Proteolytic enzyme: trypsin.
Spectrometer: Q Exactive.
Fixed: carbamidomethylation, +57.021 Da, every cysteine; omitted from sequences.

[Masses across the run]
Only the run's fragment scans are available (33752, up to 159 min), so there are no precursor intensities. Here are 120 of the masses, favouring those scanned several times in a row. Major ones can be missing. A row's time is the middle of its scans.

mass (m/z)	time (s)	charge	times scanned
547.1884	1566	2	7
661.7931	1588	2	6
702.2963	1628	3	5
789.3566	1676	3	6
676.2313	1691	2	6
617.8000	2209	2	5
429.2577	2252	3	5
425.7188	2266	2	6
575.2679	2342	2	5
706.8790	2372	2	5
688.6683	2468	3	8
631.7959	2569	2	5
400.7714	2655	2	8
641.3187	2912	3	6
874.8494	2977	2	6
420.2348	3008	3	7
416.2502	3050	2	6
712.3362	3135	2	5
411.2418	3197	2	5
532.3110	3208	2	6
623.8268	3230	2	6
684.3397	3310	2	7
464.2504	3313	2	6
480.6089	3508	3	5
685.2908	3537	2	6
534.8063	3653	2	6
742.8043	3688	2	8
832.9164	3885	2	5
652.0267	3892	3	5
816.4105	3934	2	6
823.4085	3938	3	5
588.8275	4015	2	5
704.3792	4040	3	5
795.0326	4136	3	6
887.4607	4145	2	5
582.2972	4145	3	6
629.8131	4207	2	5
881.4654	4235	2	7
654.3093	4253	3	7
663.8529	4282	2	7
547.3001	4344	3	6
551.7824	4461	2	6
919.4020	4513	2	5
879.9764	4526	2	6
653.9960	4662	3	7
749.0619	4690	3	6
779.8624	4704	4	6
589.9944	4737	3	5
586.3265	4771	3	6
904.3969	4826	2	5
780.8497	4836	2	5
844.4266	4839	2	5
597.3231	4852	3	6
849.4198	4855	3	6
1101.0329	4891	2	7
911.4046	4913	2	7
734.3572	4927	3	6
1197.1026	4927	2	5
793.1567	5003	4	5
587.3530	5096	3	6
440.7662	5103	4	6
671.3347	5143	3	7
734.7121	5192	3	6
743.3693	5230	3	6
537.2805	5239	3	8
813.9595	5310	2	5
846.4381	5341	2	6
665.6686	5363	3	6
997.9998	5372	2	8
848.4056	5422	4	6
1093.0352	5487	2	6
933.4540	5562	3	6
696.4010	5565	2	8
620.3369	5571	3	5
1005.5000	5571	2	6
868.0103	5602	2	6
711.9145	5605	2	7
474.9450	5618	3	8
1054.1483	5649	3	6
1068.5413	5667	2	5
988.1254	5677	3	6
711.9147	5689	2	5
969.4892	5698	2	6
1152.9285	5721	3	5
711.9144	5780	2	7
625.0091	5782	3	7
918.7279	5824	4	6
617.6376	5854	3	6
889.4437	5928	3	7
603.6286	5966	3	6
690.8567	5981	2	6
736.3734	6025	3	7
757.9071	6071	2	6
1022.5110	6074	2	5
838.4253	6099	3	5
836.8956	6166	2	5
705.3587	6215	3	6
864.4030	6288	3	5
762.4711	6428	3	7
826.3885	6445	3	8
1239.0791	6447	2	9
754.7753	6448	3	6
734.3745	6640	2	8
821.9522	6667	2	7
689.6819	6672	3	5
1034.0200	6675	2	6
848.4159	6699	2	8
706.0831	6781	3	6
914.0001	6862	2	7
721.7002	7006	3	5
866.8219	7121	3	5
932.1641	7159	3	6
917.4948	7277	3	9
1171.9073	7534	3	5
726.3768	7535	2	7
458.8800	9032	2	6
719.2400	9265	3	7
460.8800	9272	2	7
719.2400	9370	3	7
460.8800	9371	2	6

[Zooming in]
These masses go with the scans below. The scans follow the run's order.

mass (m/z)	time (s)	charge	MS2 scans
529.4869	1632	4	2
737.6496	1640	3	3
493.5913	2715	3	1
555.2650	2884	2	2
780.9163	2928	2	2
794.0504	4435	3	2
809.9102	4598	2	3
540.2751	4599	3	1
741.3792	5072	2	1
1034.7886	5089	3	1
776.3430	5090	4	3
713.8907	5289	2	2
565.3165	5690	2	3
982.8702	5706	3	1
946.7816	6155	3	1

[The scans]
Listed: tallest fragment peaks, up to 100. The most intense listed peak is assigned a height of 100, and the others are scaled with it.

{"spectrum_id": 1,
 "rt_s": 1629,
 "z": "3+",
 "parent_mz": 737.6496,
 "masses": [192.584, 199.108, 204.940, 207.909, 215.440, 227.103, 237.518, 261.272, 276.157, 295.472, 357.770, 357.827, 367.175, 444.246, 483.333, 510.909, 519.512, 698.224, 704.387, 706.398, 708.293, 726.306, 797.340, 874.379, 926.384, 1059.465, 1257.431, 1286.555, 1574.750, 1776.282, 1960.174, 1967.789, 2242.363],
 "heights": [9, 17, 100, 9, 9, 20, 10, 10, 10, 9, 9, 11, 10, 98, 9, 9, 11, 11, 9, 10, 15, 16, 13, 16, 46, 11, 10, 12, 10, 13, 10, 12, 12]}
Peptide candidates:
1. THQETEAEPEGQDEGEPAEK	high
Assigned peaks: 276.157 (y2), 367.175 (b3), 444.246 (y4), 708.293 (b6-H2O), 726.306 (b6), 797.340 (b7), 874.379 (y8), 926.384 (b8), 1059.465 (y10)

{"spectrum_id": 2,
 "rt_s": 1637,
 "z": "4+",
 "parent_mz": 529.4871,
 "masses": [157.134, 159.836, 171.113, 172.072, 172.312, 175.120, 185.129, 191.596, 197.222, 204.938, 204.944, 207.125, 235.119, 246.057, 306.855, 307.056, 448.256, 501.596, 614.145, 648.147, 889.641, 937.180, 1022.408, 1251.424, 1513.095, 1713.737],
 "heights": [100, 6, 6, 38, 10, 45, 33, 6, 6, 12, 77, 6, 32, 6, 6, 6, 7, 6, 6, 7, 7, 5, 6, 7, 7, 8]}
Peptide candidates: unidentified

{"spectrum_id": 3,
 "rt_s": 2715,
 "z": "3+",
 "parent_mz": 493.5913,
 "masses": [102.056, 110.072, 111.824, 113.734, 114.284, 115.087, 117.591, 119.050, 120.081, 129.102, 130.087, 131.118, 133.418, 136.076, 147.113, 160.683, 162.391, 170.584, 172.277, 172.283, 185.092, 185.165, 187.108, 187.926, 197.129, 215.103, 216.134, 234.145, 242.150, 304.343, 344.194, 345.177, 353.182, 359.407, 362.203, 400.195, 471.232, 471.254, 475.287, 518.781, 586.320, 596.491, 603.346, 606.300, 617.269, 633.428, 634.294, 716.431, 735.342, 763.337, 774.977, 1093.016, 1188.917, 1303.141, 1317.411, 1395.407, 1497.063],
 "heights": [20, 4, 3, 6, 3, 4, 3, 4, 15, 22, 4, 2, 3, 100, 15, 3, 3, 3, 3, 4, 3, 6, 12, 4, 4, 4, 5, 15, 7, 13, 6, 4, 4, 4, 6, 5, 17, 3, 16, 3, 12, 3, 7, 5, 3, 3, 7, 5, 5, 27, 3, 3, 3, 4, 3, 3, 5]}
Peptide candidates:
1. QRDAYEIQLQSK	very high
Assigned peaks: 102.056 (imm E), 129.102 (y1-H2O), 130.087 (y1-NH3), 136.076 (imm Y), 147.113 (y1), 216.134 (y2-H2O), 234.145 (y2), 242.150 (internal IQ), 344.194 (y3-H2O), 345.177 (y3-NH3), 362.203 (y3), 400.195 (b3), 471.232 (b4), 475.287 (y4), 586.320 (y5-NH3), 603.346 (y5), 606.300 (a5), 617.269 (b5-NH3), 634.294 (b5), 716.431 (y6), 735.342 (a6), 763.337 (b6)

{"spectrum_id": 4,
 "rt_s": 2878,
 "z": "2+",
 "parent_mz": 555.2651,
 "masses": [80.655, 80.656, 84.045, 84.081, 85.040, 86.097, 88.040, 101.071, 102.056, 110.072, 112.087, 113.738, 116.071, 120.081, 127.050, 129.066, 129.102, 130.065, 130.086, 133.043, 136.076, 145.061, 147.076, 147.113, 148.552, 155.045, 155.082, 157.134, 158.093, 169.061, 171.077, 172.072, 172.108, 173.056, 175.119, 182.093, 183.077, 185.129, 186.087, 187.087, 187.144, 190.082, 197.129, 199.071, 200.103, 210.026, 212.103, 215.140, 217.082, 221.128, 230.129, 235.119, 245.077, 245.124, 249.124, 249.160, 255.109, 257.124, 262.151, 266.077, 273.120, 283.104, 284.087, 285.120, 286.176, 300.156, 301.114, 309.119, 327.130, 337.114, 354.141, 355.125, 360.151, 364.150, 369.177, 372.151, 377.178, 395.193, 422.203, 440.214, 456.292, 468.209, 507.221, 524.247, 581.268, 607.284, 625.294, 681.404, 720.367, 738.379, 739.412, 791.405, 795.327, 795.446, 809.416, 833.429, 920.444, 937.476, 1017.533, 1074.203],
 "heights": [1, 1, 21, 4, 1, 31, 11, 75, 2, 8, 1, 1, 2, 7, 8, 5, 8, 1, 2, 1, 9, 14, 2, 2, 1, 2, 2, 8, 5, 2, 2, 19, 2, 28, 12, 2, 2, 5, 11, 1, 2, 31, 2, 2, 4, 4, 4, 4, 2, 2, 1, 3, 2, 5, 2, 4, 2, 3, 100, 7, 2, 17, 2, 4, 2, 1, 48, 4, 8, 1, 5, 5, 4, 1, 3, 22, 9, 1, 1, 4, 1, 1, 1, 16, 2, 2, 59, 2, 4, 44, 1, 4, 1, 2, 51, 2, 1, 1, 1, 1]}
Peptide candidates:
1. DGQALTFDSR	very high
Assigned peaks: 84.045 (imm Q-NH3), 86.097 (imm L/I), 88.040 (a1), 101.071 (imm Q), 112.087 (imm R-NH3), 120.081 (imm F), 145.061 (a2), 155.045 (b2-H2O), 157.134 (internal AL-CO), 158.093 (y1-NH3), 172.108 (internal QA-CO), 173.056 (b2), 175.119 (y1), 185.129 (internal AL), 186.087 (internal GQ), 187.144 (internal LT-CO), 197.129 (internal LT-H2O), 200.103 (internal QA), 215.140 (internal LT), 221.128 (internal TF-CO), 245.124 (y2-NH3), 249.124 (internal TF), 257.124 (internal GQA), 262.151 (y2), 273.120 (a3), 283.104 (b3-H2O), 284.087 (b3-NH3), 286.176 (internal ALT), 301.114 (b3), 354.141 (b4-H2O), 355.125 (b4-NH3), 360.151 (y3-NH3), 364.150 (internal TFD), 372.151 (b4), 377.178 (y3), 468.209 (b5-NH3), 507.221 (y4-NH3), 524.247 (y4), 607.284 (y5-H2O), 625.294 (y5), 720.367 (y6-H2O), 738.379 (y6), 791.405 (y7-H2O), 809.416 (y7), 920.444 (y8-NH3), 937.476 (y8)

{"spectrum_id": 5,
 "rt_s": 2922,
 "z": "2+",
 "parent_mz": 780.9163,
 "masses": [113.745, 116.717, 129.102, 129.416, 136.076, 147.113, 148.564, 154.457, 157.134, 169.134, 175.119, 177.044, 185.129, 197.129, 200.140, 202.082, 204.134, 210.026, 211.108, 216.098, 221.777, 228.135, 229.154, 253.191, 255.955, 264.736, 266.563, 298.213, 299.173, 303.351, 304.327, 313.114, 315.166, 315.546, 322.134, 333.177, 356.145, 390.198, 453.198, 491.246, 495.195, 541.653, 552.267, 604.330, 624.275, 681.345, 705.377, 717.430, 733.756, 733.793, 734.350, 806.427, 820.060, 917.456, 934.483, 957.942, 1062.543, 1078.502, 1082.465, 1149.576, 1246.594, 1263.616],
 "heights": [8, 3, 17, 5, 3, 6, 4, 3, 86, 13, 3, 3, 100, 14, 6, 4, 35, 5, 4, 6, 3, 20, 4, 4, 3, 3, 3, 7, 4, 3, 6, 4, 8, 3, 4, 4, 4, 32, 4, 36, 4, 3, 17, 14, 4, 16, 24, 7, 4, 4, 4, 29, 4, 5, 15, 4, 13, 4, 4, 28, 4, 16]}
Peptide candidates:
1. AILNSQQTTLTGEGK	moderate
Assigned peaks: 129.102 (y1-H2O), 147.113 (y1), 157.134 (a2), 185.129 (b2), 200.140 (internal LN-CO), 202.082 (internal NS), 204.134 (y2), 216.098 (internal SQ), 228.135 (internal LN), 298.213 (b3), 315.166 (y3-H2O), 333.177 (y3), 390.198 (y4), 491.246 (y5), 604.330 (y6), 705.377 (y7), 806.427 (y8), 917.456 (y9-NH3), 934.483 (y9), 1062.543 (y10), 1149.576 (y11), 1246.594 (y12-NH3), 1263.616 (y12)

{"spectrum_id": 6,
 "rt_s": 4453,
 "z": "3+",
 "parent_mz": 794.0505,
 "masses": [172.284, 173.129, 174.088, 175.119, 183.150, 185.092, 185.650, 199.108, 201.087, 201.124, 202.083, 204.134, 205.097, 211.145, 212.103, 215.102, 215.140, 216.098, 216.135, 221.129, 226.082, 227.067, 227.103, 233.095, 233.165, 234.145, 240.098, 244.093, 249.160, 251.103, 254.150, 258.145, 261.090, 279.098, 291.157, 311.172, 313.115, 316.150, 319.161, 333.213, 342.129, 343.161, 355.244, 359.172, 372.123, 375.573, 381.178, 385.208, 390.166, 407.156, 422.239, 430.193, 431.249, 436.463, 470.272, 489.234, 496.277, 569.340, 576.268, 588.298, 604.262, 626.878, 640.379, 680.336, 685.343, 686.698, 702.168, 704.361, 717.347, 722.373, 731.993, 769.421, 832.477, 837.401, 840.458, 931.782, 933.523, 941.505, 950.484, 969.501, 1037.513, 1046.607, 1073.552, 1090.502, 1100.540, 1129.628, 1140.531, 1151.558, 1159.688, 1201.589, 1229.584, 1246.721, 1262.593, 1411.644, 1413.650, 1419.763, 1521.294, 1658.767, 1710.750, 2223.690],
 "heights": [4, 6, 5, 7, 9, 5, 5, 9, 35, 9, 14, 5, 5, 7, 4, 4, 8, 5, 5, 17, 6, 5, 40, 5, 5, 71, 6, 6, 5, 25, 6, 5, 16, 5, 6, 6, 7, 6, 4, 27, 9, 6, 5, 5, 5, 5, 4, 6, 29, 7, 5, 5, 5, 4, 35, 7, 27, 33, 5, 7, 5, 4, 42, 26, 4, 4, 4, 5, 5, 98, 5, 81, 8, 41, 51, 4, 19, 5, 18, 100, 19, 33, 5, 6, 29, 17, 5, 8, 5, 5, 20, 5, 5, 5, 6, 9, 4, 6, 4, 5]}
Peptide candidates:
1. RVVDVAEAEMENSLDPEYVSK	very high
Assigned peaks: 173.129 (internal SL-CO), 174.088 (internal NS-CO), 199.108 (internal PE-CO), 201.087 (internal AE), 201.124 (internal SL), 202.083 (internal NS), 215.102 (internal VD), 216.098 (internal EN-CO), 216.135 (y2-H2O), 226.082 (internal EN-H2O), 227.103 (internal PE), 233.095 (internal EM-CO), 234.145 (y2), 244.093 (internal EN), 261.090 (internal EM), 316.150 (internal SLD), 333.213 (y3), 342.129 (internal DPE), 355.244 (b3), 385.208 (internal VDVA), 390.166 (internal PEY), 430.193 (internal NSLD), 470.272 (b4), 489.234 (internal PEYV), 496.277 (y4), 569.340 (b5), 576.268 (internal PEYVS), 640.379 (b6), 704.361 (y6-H2O), 722.373 (y6), 769.421 (b7), 837.401 (y7), 840.458 (b8), 941.505 (a9), 950.484 (y8), 969.501 (b9), 1037.513 (y9), 1100.540 (b10), 1151.558 (y10), 1201.589 (a11), 1229.584 (b11), 1262.593 (y11-H2O), 1411.644 (y12), 1658.767 (b15)

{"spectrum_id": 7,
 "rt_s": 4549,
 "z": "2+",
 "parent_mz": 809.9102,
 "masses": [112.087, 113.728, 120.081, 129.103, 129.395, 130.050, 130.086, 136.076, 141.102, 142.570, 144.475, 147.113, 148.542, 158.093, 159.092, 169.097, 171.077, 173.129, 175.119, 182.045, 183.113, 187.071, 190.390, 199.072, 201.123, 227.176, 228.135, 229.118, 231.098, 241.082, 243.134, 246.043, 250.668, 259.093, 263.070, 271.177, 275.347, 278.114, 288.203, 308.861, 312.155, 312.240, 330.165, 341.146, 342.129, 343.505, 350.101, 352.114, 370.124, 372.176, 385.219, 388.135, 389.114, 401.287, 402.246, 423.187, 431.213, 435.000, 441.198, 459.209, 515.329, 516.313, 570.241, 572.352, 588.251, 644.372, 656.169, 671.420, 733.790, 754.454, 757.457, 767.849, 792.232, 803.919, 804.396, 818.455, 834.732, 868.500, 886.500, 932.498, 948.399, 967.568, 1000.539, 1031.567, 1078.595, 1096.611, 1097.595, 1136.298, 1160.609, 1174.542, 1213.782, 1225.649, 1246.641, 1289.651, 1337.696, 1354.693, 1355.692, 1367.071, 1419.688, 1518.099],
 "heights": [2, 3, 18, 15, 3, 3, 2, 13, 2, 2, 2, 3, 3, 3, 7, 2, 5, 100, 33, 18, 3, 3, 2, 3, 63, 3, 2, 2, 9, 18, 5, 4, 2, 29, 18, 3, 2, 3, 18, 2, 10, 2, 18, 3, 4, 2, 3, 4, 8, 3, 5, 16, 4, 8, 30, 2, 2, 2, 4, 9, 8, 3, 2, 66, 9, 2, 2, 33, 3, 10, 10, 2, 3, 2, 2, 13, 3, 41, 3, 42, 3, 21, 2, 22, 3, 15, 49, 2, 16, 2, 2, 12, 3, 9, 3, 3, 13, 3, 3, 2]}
Peptide candidates:
1. SLEEEVNM[+15.9949]VGINLR	very high
Assigned peaks: 112.087 (imm R-NH3), 158.093 (y1-NH3), 173.129 (a2), 175.119 (y1), 183.113 (b2-H2O), 201.123 (b2), 228.135 (internal IN), 229.118 (internal EV), 231.098 (internal EE-CO), 241.082 (internal EE-H2O), 243.134 (internal LE), 259.093 (internal EE), 271.177 (y2-NH3), 288.203 (y2), 312.155 (b3-H2O), 330.165 (b3), 370.124 (internal EEE-H2O), 372.176 (internal LEE), 385.219 (y3-NH3), 388.135 (internal EEE), 402.246 (y3), 431.213 (a4), 441.198 (b4-H2O), 459.209 (b4), 515.329 (y4), 570.241 (b5-H2O), 572.352 (y5), 588.251 (b5), 671.420 (y6), 754.454 (y7-CH4SO), 818.455 (y7), 868.500 (y8-CH4SO), 932.498 (y8), 948.399 (b8), 967.568 (y9-CH4SO), 1031.567 (y9), 1096.611 (y10-CH4SO), 1160.609 (y10), 1225.649 (y11-CH4SO), 1289.651 (y11), 1354.693 (y12-CH4SO)

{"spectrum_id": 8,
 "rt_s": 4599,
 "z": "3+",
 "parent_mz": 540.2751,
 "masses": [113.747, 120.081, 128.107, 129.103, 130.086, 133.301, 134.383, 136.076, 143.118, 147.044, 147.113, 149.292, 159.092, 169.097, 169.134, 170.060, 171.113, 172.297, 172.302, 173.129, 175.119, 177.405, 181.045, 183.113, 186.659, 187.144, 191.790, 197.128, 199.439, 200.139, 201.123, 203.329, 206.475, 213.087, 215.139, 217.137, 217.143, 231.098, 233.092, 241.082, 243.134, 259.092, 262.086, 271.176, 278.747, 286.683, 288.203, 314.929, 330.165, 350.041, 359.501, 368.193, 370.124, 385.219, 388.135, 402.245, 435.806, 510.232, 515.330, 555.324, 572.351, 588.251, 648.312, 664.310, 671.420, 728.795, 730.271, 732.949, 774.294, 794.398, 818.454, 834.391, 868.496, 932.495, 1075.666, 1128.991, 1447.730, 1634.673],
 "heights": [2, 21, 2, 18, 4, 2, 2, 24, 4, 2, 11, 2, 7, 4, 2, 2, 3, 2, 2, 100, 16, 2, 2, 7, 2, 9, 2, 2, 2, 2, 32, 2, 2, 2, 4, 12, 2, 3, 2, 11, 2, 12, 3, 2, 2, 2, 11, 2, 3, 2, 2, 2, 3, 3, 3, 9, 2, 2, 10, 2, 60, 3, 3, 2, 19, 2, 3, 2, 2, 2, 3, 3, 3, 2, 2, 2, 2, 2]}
The same neutral mass as scan 7, in a different charge state. Recurring here: that scan's y1, y2, y3, y4, y5, y6, y7 and y8.
Peptide candidates:
1. SLEEEVNM[+15.9949]VGINLR	very high
Assigned peaks: 143.118 (internal GI-CO), 171.113 (internal GI), 173.129 (a2), 175.119 (y1), 183.113 (b2-H2O), 201.123 (b2), 215.139 (internal LE-CO), 231.098 (internal EE-CO), 241.082 (internal EE-H2O), 243.134 (internal LE), 259.092 (internal EE), 262.086 (internal NM[+15.9949]), 271.176 (y2-NH3), 288.203 (y2), 330.165 (b3), 370.124 (internal EEE-H2O), 385.219 (y3-NH3), 388.135 (internal EEE), 402.245 (y3), 515.330 (y4), 555.324 (y5-NH3), 572.351 (y5), 588.251 (b5), 671.420 (y6), 818.454 (y7), 868.496 (y8-CH4SO), 932.495 (y8)

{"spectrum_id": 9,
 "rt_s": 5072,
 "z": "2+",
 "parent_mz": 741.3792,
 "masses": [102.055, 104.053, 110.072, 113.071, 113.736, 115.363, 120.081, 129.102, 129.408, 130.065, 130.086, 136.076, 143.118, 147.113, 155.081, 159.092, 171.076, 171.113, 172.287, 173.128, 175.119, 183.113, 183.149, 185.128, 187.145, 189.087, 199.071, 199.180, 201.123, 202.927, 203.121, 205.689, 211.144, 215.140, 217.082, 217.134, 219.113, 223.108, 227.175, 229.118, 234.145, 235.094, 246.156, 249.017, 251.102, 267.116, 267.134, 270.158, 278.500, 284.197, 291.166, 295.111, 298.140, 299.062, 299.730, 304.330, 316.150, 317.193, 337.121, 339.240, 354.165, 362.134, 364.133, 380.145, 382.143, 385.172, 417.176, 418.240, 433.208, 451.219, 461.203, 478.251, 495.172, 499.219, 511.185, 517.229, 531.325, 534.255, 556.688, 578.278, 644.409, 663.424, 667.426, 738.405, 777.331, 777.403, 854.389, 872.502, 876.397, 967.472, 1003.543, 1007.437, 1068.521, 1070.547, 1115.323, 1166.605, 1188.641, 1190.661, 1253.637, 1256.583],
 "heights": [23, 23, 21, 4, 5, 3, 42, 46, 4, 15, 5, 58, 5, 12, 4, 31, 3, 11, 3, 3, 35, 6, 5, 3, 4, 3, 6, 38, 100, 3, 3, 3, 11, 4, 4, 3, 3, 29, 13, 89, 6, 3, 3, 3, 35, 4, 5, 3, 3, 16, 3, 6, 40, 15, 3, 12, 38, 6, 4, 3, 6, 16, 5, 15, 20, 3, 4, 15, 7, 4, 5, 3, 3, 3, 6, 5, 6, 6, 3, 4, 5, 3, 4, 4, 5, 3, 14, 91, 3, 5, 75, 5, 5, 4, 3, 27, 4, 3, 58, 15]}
Peptide candidates:
1. VESYMMPLLTAAR	very high
Assigned peaks: 102.055 (imm E), 104.053 (imm M), 136.076 (imm Y), 175.119 (y1), 183.149 (internal PL-CO), 187.145 (internal LT-CO), 189.087 (internal ES-CO), 199.071 (internal ES-H2O), 199.180 (internal LL-CO), 201.123 (a2), 211.144 (internal PL), 215.140 (internal LT), 217.082 (internal ES), 223.108 (internal SY-CO), 227.175 (internal LL), 229.118 (b2), 246.156 (y2), 251.102 (internal SY), 267.116 (internal YM-CO), 295.111 (internal YM), 298.140 (b3-H2O), 316.150 (b3), 317.193 (y3), 362.134 (internal ESY-H2O), 364.133 (internal SYM-H2O), 380.145 (internal ESY), 382.143 (internal SYM), 418.240 (y4), 461.203 (b4-H2O), 511.185 (internal ESYM), 531.325 (y5), 644.409 (y6), 872.502 (y8), 1003.543 (y9), 1166.605 (y10), 1253.637 (y11)

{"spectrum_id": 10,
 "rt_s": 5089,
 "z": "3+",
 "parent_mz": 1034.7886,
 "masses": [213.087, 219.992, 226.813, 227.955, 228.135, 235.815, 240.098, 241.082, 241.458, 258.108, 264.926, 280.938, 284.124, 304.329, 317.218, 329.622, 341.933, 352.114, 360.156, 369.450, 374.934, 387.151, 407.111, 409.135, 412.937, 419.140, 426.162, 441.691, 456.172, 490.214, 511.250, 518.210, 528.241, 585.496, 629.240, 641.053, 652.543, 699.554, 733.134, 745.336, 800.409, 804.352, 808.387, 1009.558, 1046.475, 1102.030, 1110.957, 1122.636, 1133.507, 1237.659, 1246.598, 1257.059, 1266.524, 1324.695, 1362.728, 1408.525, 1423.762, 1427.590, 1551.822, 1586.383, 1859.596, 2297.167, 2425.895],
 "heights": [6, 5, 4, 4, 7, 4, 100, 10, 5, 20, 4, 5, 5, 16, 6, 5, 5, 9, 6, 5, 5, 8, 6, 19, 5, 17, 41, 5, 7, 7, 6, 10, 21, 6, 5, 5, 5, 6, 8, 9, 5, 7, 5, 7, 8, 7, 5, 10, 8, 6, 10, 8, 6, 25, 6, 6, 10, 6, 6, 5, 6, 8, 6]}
Peptide candidates:
1. EQEGFPNEDESNHETILSEIFEHEDK	high
Assigned peaks: 240.098 (b2-H2O), 241.082 (b2-NH3), 258.108 (b2), 387.151 (b3), 426.162 (b4-H2O), 456.172 (internal PNED), 528.241 (y4), 804.352 (y6), 1046.475 (y8), 1133.507 (y9), 1246.598 (y10)

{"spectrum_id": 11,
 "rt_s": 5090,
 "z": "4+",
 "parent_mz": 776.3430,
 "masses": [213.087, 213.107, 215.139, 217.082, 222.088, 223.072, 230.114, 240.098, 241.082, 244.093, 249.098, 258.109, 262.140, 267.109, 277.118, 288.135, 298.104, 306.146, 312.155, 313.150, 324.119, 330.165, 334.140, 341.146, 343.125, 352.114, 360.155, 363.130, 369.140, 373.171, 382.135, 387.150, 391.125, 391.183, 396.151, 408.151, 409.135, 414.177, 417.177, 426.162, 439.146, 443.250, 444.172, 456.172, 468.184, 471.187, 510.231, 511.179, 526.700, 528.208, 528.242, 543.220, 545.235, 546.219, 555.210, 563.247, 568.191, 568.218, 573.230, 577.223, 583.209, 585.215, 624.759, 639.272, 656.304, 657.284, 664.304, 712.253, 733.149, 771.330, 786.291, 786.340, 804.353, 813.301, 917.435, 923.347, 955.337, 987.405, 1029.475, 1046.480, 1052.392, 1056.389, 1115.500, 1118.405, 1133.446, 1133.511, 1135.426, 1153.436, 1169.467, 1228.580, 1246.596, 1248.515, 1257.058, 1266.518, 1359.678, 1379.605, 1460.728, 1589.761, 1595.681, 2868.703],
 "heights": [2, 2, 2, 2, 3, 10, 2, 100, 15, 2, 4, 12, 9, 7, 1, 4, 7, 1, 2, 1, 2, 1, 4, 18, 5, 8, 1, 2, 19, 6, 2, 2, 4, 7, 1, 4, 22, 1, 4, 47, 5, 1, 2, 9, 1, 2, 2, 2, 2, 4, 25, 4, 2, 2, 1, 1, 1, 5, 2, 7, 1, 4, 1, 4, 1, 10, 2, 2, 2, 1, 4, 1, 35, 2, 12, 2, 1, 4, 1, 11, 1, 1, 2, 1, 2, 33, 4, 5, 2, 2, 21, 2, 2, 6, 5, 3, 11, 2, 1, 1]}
Same neutral mass as scan 10, in a different charge state and at about the same time. Shared peaks include that scan's b2, b3, y4, y6, y8, y9 and y10.
Peptide candidates:
1. EQEGFPNEDESNHETILSEIFEHEDK	very high
Assigned peaks: 215.139 (internal TI), 217.082 (internal ES), 230.114 (a2), 240.098 (b2-H2O), 241.082 (b2-NH3), 244.093 (internal NE), 249.098 (internal HE-H2O), 258.109 (b2), 262.140 (y2), 267.109 (internal HE), 277.118 (internal FE), 312.155 (internal LSE-H2O), 330.165 (internal LSE), 334.140 (internal EGF), 341.146 (internal PNE), 369.140 (b3-H2O), 373.171 (y3-H2O), 382.135 (internal HED), 387.150 (b3), 391.183 (y3), 396.151 (internal EHE), 414.177 (internal FEH), 426.162 (b4-H2O), 443.250 (internal ILSE), 444.172 (b4), 456.172 (internal PNED), 468.184 (internal ESNH), 510.231 (y4-H2O), 511.179 (internal EHED), 528.242 (y4), 543.220 (internal FEHE), 573.230 (b5-H2O), 585.215 (internal PNEDE), 639.272 (y5-H2O), 657.284 (y5), 786.340 (y6-H2O), 804.353 (y6), 813.301 (b14-NH3++), 917.435 (y7), 1046.480 (y8), 1115.500 (y9-H2O), 1133.511 (y9), 1228.580 (y10-H2O), 1246.596 (y10), 1359.678 (y11), 1460.728 (y12), 1589.761 (y13)

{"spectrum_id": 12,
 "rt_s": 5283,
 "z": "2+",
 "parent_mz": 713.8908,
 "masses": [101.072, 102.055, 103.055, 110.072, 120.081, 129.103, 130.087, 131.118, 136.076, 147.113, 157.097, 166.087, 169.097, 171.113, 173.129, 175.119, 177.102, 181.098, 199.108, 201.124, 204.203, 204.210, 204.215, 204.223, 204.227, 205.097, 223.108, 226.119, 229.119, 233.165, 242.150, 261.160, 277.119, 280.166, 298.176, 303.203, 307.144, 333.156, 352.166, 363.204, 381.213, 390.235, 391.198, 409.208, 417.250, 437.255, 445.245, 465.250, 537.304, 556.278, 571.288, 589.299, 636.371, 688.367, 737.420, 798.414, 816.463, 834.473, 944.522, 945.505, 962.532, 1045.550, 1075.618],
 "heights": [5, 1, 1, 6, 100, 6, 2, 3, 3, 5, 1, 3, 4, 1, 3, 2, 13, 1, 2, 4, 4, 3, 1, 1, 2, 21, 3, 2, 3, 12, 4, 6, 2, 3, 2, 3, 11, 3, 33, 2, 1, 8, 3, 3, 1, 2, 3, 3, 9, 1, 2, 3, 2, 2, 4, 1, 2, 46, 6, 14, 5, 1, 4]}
Peptide candidates:
1. GFFIQPTVFSGVK	very high
Assigned peaks: 101.072 (imm Q), 120.081 (imm F), 129.103 (y1-H2O), 130.087 (y1-NH3), 147.113 (y1), 157.097 (internal GV), 171.113 (internal PT-CO), 173.129 (internal TV-CO), 177.102 (a2), 181.098 (internal PT-H2O), 199.108 (internal PT), 201.124 (internal TV), 205.097 (b2), 226.119 (internal QP), 233.165 (internal FI-CO), 242.150 (internal IQ), 261.160 (internal FI), 280.166 (internal PTV-H2O), 298.176 (internal PTV), 303.203 (y3), 352.166 (b3), 390.235 (y4), 391.198 (internal VFSG), 437.255 (a4), 445.245 (internal PTVF), 465.250 (b4), 537.304 (y5), 589.299 (internal PTVFSG), 636.371 (y6), 737.420 (y7), 816.463 (y8-H2O), 834.473 (y8), 944.522 (y9-H2O), 945.505 (y9-NH3), 962.532 (y9), 1075.618 (y10)

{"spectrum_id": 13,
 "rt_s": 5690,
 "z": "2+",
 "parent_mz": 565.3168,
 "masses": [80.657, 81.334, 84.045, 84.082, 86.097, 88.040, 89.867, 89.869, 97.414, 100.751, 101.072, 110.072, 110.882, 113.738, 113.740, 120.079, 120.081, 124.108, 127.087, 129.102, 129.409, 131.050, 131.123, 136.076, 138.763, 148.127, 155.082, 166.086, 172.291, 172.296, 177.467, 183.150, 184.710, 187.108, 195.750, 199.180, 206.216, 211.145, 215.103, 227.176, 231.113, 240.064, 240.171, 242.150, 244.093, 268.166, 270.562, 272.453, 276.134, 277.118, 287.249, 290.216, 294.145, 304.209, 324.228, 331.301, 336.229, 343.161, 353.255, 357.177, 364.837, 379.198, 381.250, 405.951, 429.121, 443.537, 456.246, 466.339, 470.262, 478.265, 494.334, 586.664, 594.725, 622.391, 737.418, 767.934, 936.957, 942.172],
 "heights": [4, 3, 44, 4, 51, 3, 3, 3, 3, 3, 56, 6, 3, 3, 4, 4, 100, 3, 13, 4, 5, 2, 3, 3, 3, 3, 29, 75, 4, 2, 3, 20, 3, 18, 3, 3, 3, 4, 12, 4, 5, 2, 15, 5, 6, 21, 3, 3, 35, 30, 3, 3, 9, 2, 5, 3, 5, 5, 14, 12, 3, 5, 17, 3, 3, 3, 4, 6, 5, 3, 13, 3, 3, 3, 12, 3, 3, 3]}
Peptide candidates:
1. GPILLQDVQF	very high
Assigned peaks: 84.045 (imm Q-NH3), 86.097 (imm L/I), 88.040 (imm D), 101.072 (imm Q), 120.081 (imm F), 127.087 (a2), 155.082 (b2), 166.086 (y1), 183.150 (internal PI-CO), 187.108 (internal DV-CO), 199.180 (internal IL-CO), 211.145 (internal PI), 215.103 (internal DV), 227.176 (internal IL), 240.171 (a3), 242.150 (internal LQ), 244.093 (internal QD), 268.166 (b3), 276.134 (y2-H2O), 277.118 (y2-NH3), 294.145 (y2), 324.228 (internal PIL), 343.161 (internal QDV), 353.255 (a4), 357.177 (internal LQD), 381.250 (b4), 456.246 (internal LQDV), 466.339 (a5), 470.262 (internal LLQD), 494.334 (b5), 622.391 (b6), 737.418 (b7)

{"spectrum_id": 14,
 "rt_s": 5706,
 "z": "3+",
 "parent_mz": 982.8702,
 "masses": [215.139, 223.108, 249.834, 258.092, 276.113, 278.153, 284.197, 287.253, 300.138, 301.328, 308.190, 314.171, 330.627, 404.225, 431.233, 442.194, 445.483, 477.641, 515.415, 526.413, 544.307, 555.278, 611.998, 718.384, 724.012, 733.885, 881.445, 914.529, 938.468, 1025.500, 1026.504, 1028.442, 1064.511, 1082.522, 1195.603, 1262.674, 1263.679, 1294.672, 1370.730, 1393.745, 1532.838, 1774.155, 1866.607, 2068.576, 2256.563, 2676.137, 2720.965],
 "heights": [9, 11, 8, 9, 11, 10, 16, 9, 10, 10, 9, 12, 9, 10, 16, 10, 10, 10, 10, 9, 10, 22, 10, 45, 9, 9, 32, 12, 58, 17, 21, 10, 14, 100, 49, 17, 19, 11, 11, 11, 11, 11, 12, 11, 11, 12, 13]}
Peptide candidates:
1. LAVPNTEIKPLYDVVVIGSGYGGSIAASR	high
Assigned peaks: 284.197 (b3), 314.171 (internal DVV), 404.225 (y4), 442.194 (internal PNTE), 555.278 (internal PNTEI), 718.384 (y8), 881.445 (y9), 938.468 (y10), 1025.500 (y11), 1026.504 (y11 13C), 1064.511 (y12-H2O), 1082.522 (y12), 1195.603 (y13), 1263.679 (b25-NH3++), 1294.672 (y14), 1393.745 (y15)

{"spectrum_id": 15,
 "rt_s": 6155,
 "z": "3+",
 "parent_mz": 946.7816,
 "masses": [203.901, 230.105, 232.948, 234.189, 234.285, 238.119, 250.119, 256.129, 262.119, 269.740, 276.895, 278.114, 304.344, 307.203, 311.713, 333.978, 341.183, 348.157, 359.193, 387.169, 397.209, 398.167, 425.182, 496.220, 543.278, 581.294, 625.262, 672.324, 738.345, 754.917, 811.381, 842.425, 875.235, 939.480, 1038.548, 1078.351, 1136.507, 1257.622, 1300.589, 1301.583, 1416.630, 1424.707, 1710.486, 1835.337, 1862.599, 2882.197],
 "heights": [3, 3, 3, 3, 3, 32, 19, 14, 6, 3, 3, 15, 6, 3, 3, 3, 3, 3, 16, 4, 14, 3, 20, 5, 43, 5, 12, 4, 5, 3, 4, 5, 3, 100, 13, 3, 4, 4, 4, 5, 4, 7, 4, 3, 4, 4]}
Peptide candidates:
1. NYFAEIEQSAFNPASMVPGIEPSPDK	very high
Assigned peaks: 238.119 (internal PAS-H2O), 250.119 (a2), 256.129 (internal PAS), 262.119 (internal FN), 278.114 (b2), 341.183 (y3-H2O), 348.157 (internal FAE), 359.193 (y3), 387.169 (internal PASM), 397.209 (internal PGIE), 425.182 (b3), 496.220 (b4), 543.278 (y5), 581.294 (internal PGIEPS), 625.262 (b5), 672.324 (y6), 738.345 (b6), 842.425 (y8), 939.480 (y9), 1038.548 (y10), 1300.589 (b11), 1301.583 (b11 13C), 1424.707 (y14)

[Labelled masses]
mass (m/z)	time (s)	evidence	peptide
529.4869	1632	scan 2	unlabelled
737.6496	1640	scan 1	THQETEAEPEGQDEGEPAEK
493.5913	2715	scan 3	QRDAYEIQLQSK
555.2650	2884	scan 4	DGQALTFDSR
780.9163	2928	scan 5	AILNSQQTTLTGEGK (uncertain)
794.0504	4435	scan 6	RVVDVAEAEMENSLDPEYVSK
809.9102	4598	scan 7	SLEEEVNM[+15.9949]VGINLR
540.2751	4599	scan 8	SLEEEVNM[+15.9949]VGINLR
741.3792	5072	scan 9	VESYMMPLLTAAR
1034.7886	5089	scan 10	EQEGFPNEDESNHETILSEIFEHEDK
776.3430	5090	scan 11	EQEGFPNEDESNHETILSEIFEHEDK
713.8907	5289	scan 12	GFFIQPTVFSGVK
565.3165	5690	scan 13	GPILLQDVQF
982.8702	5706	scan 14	LAVPNTEIKPLYDVVVIGSGYGGSIAASR
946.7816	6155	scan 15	NYFAEIEQSAFNPASMVPGIEPSPDK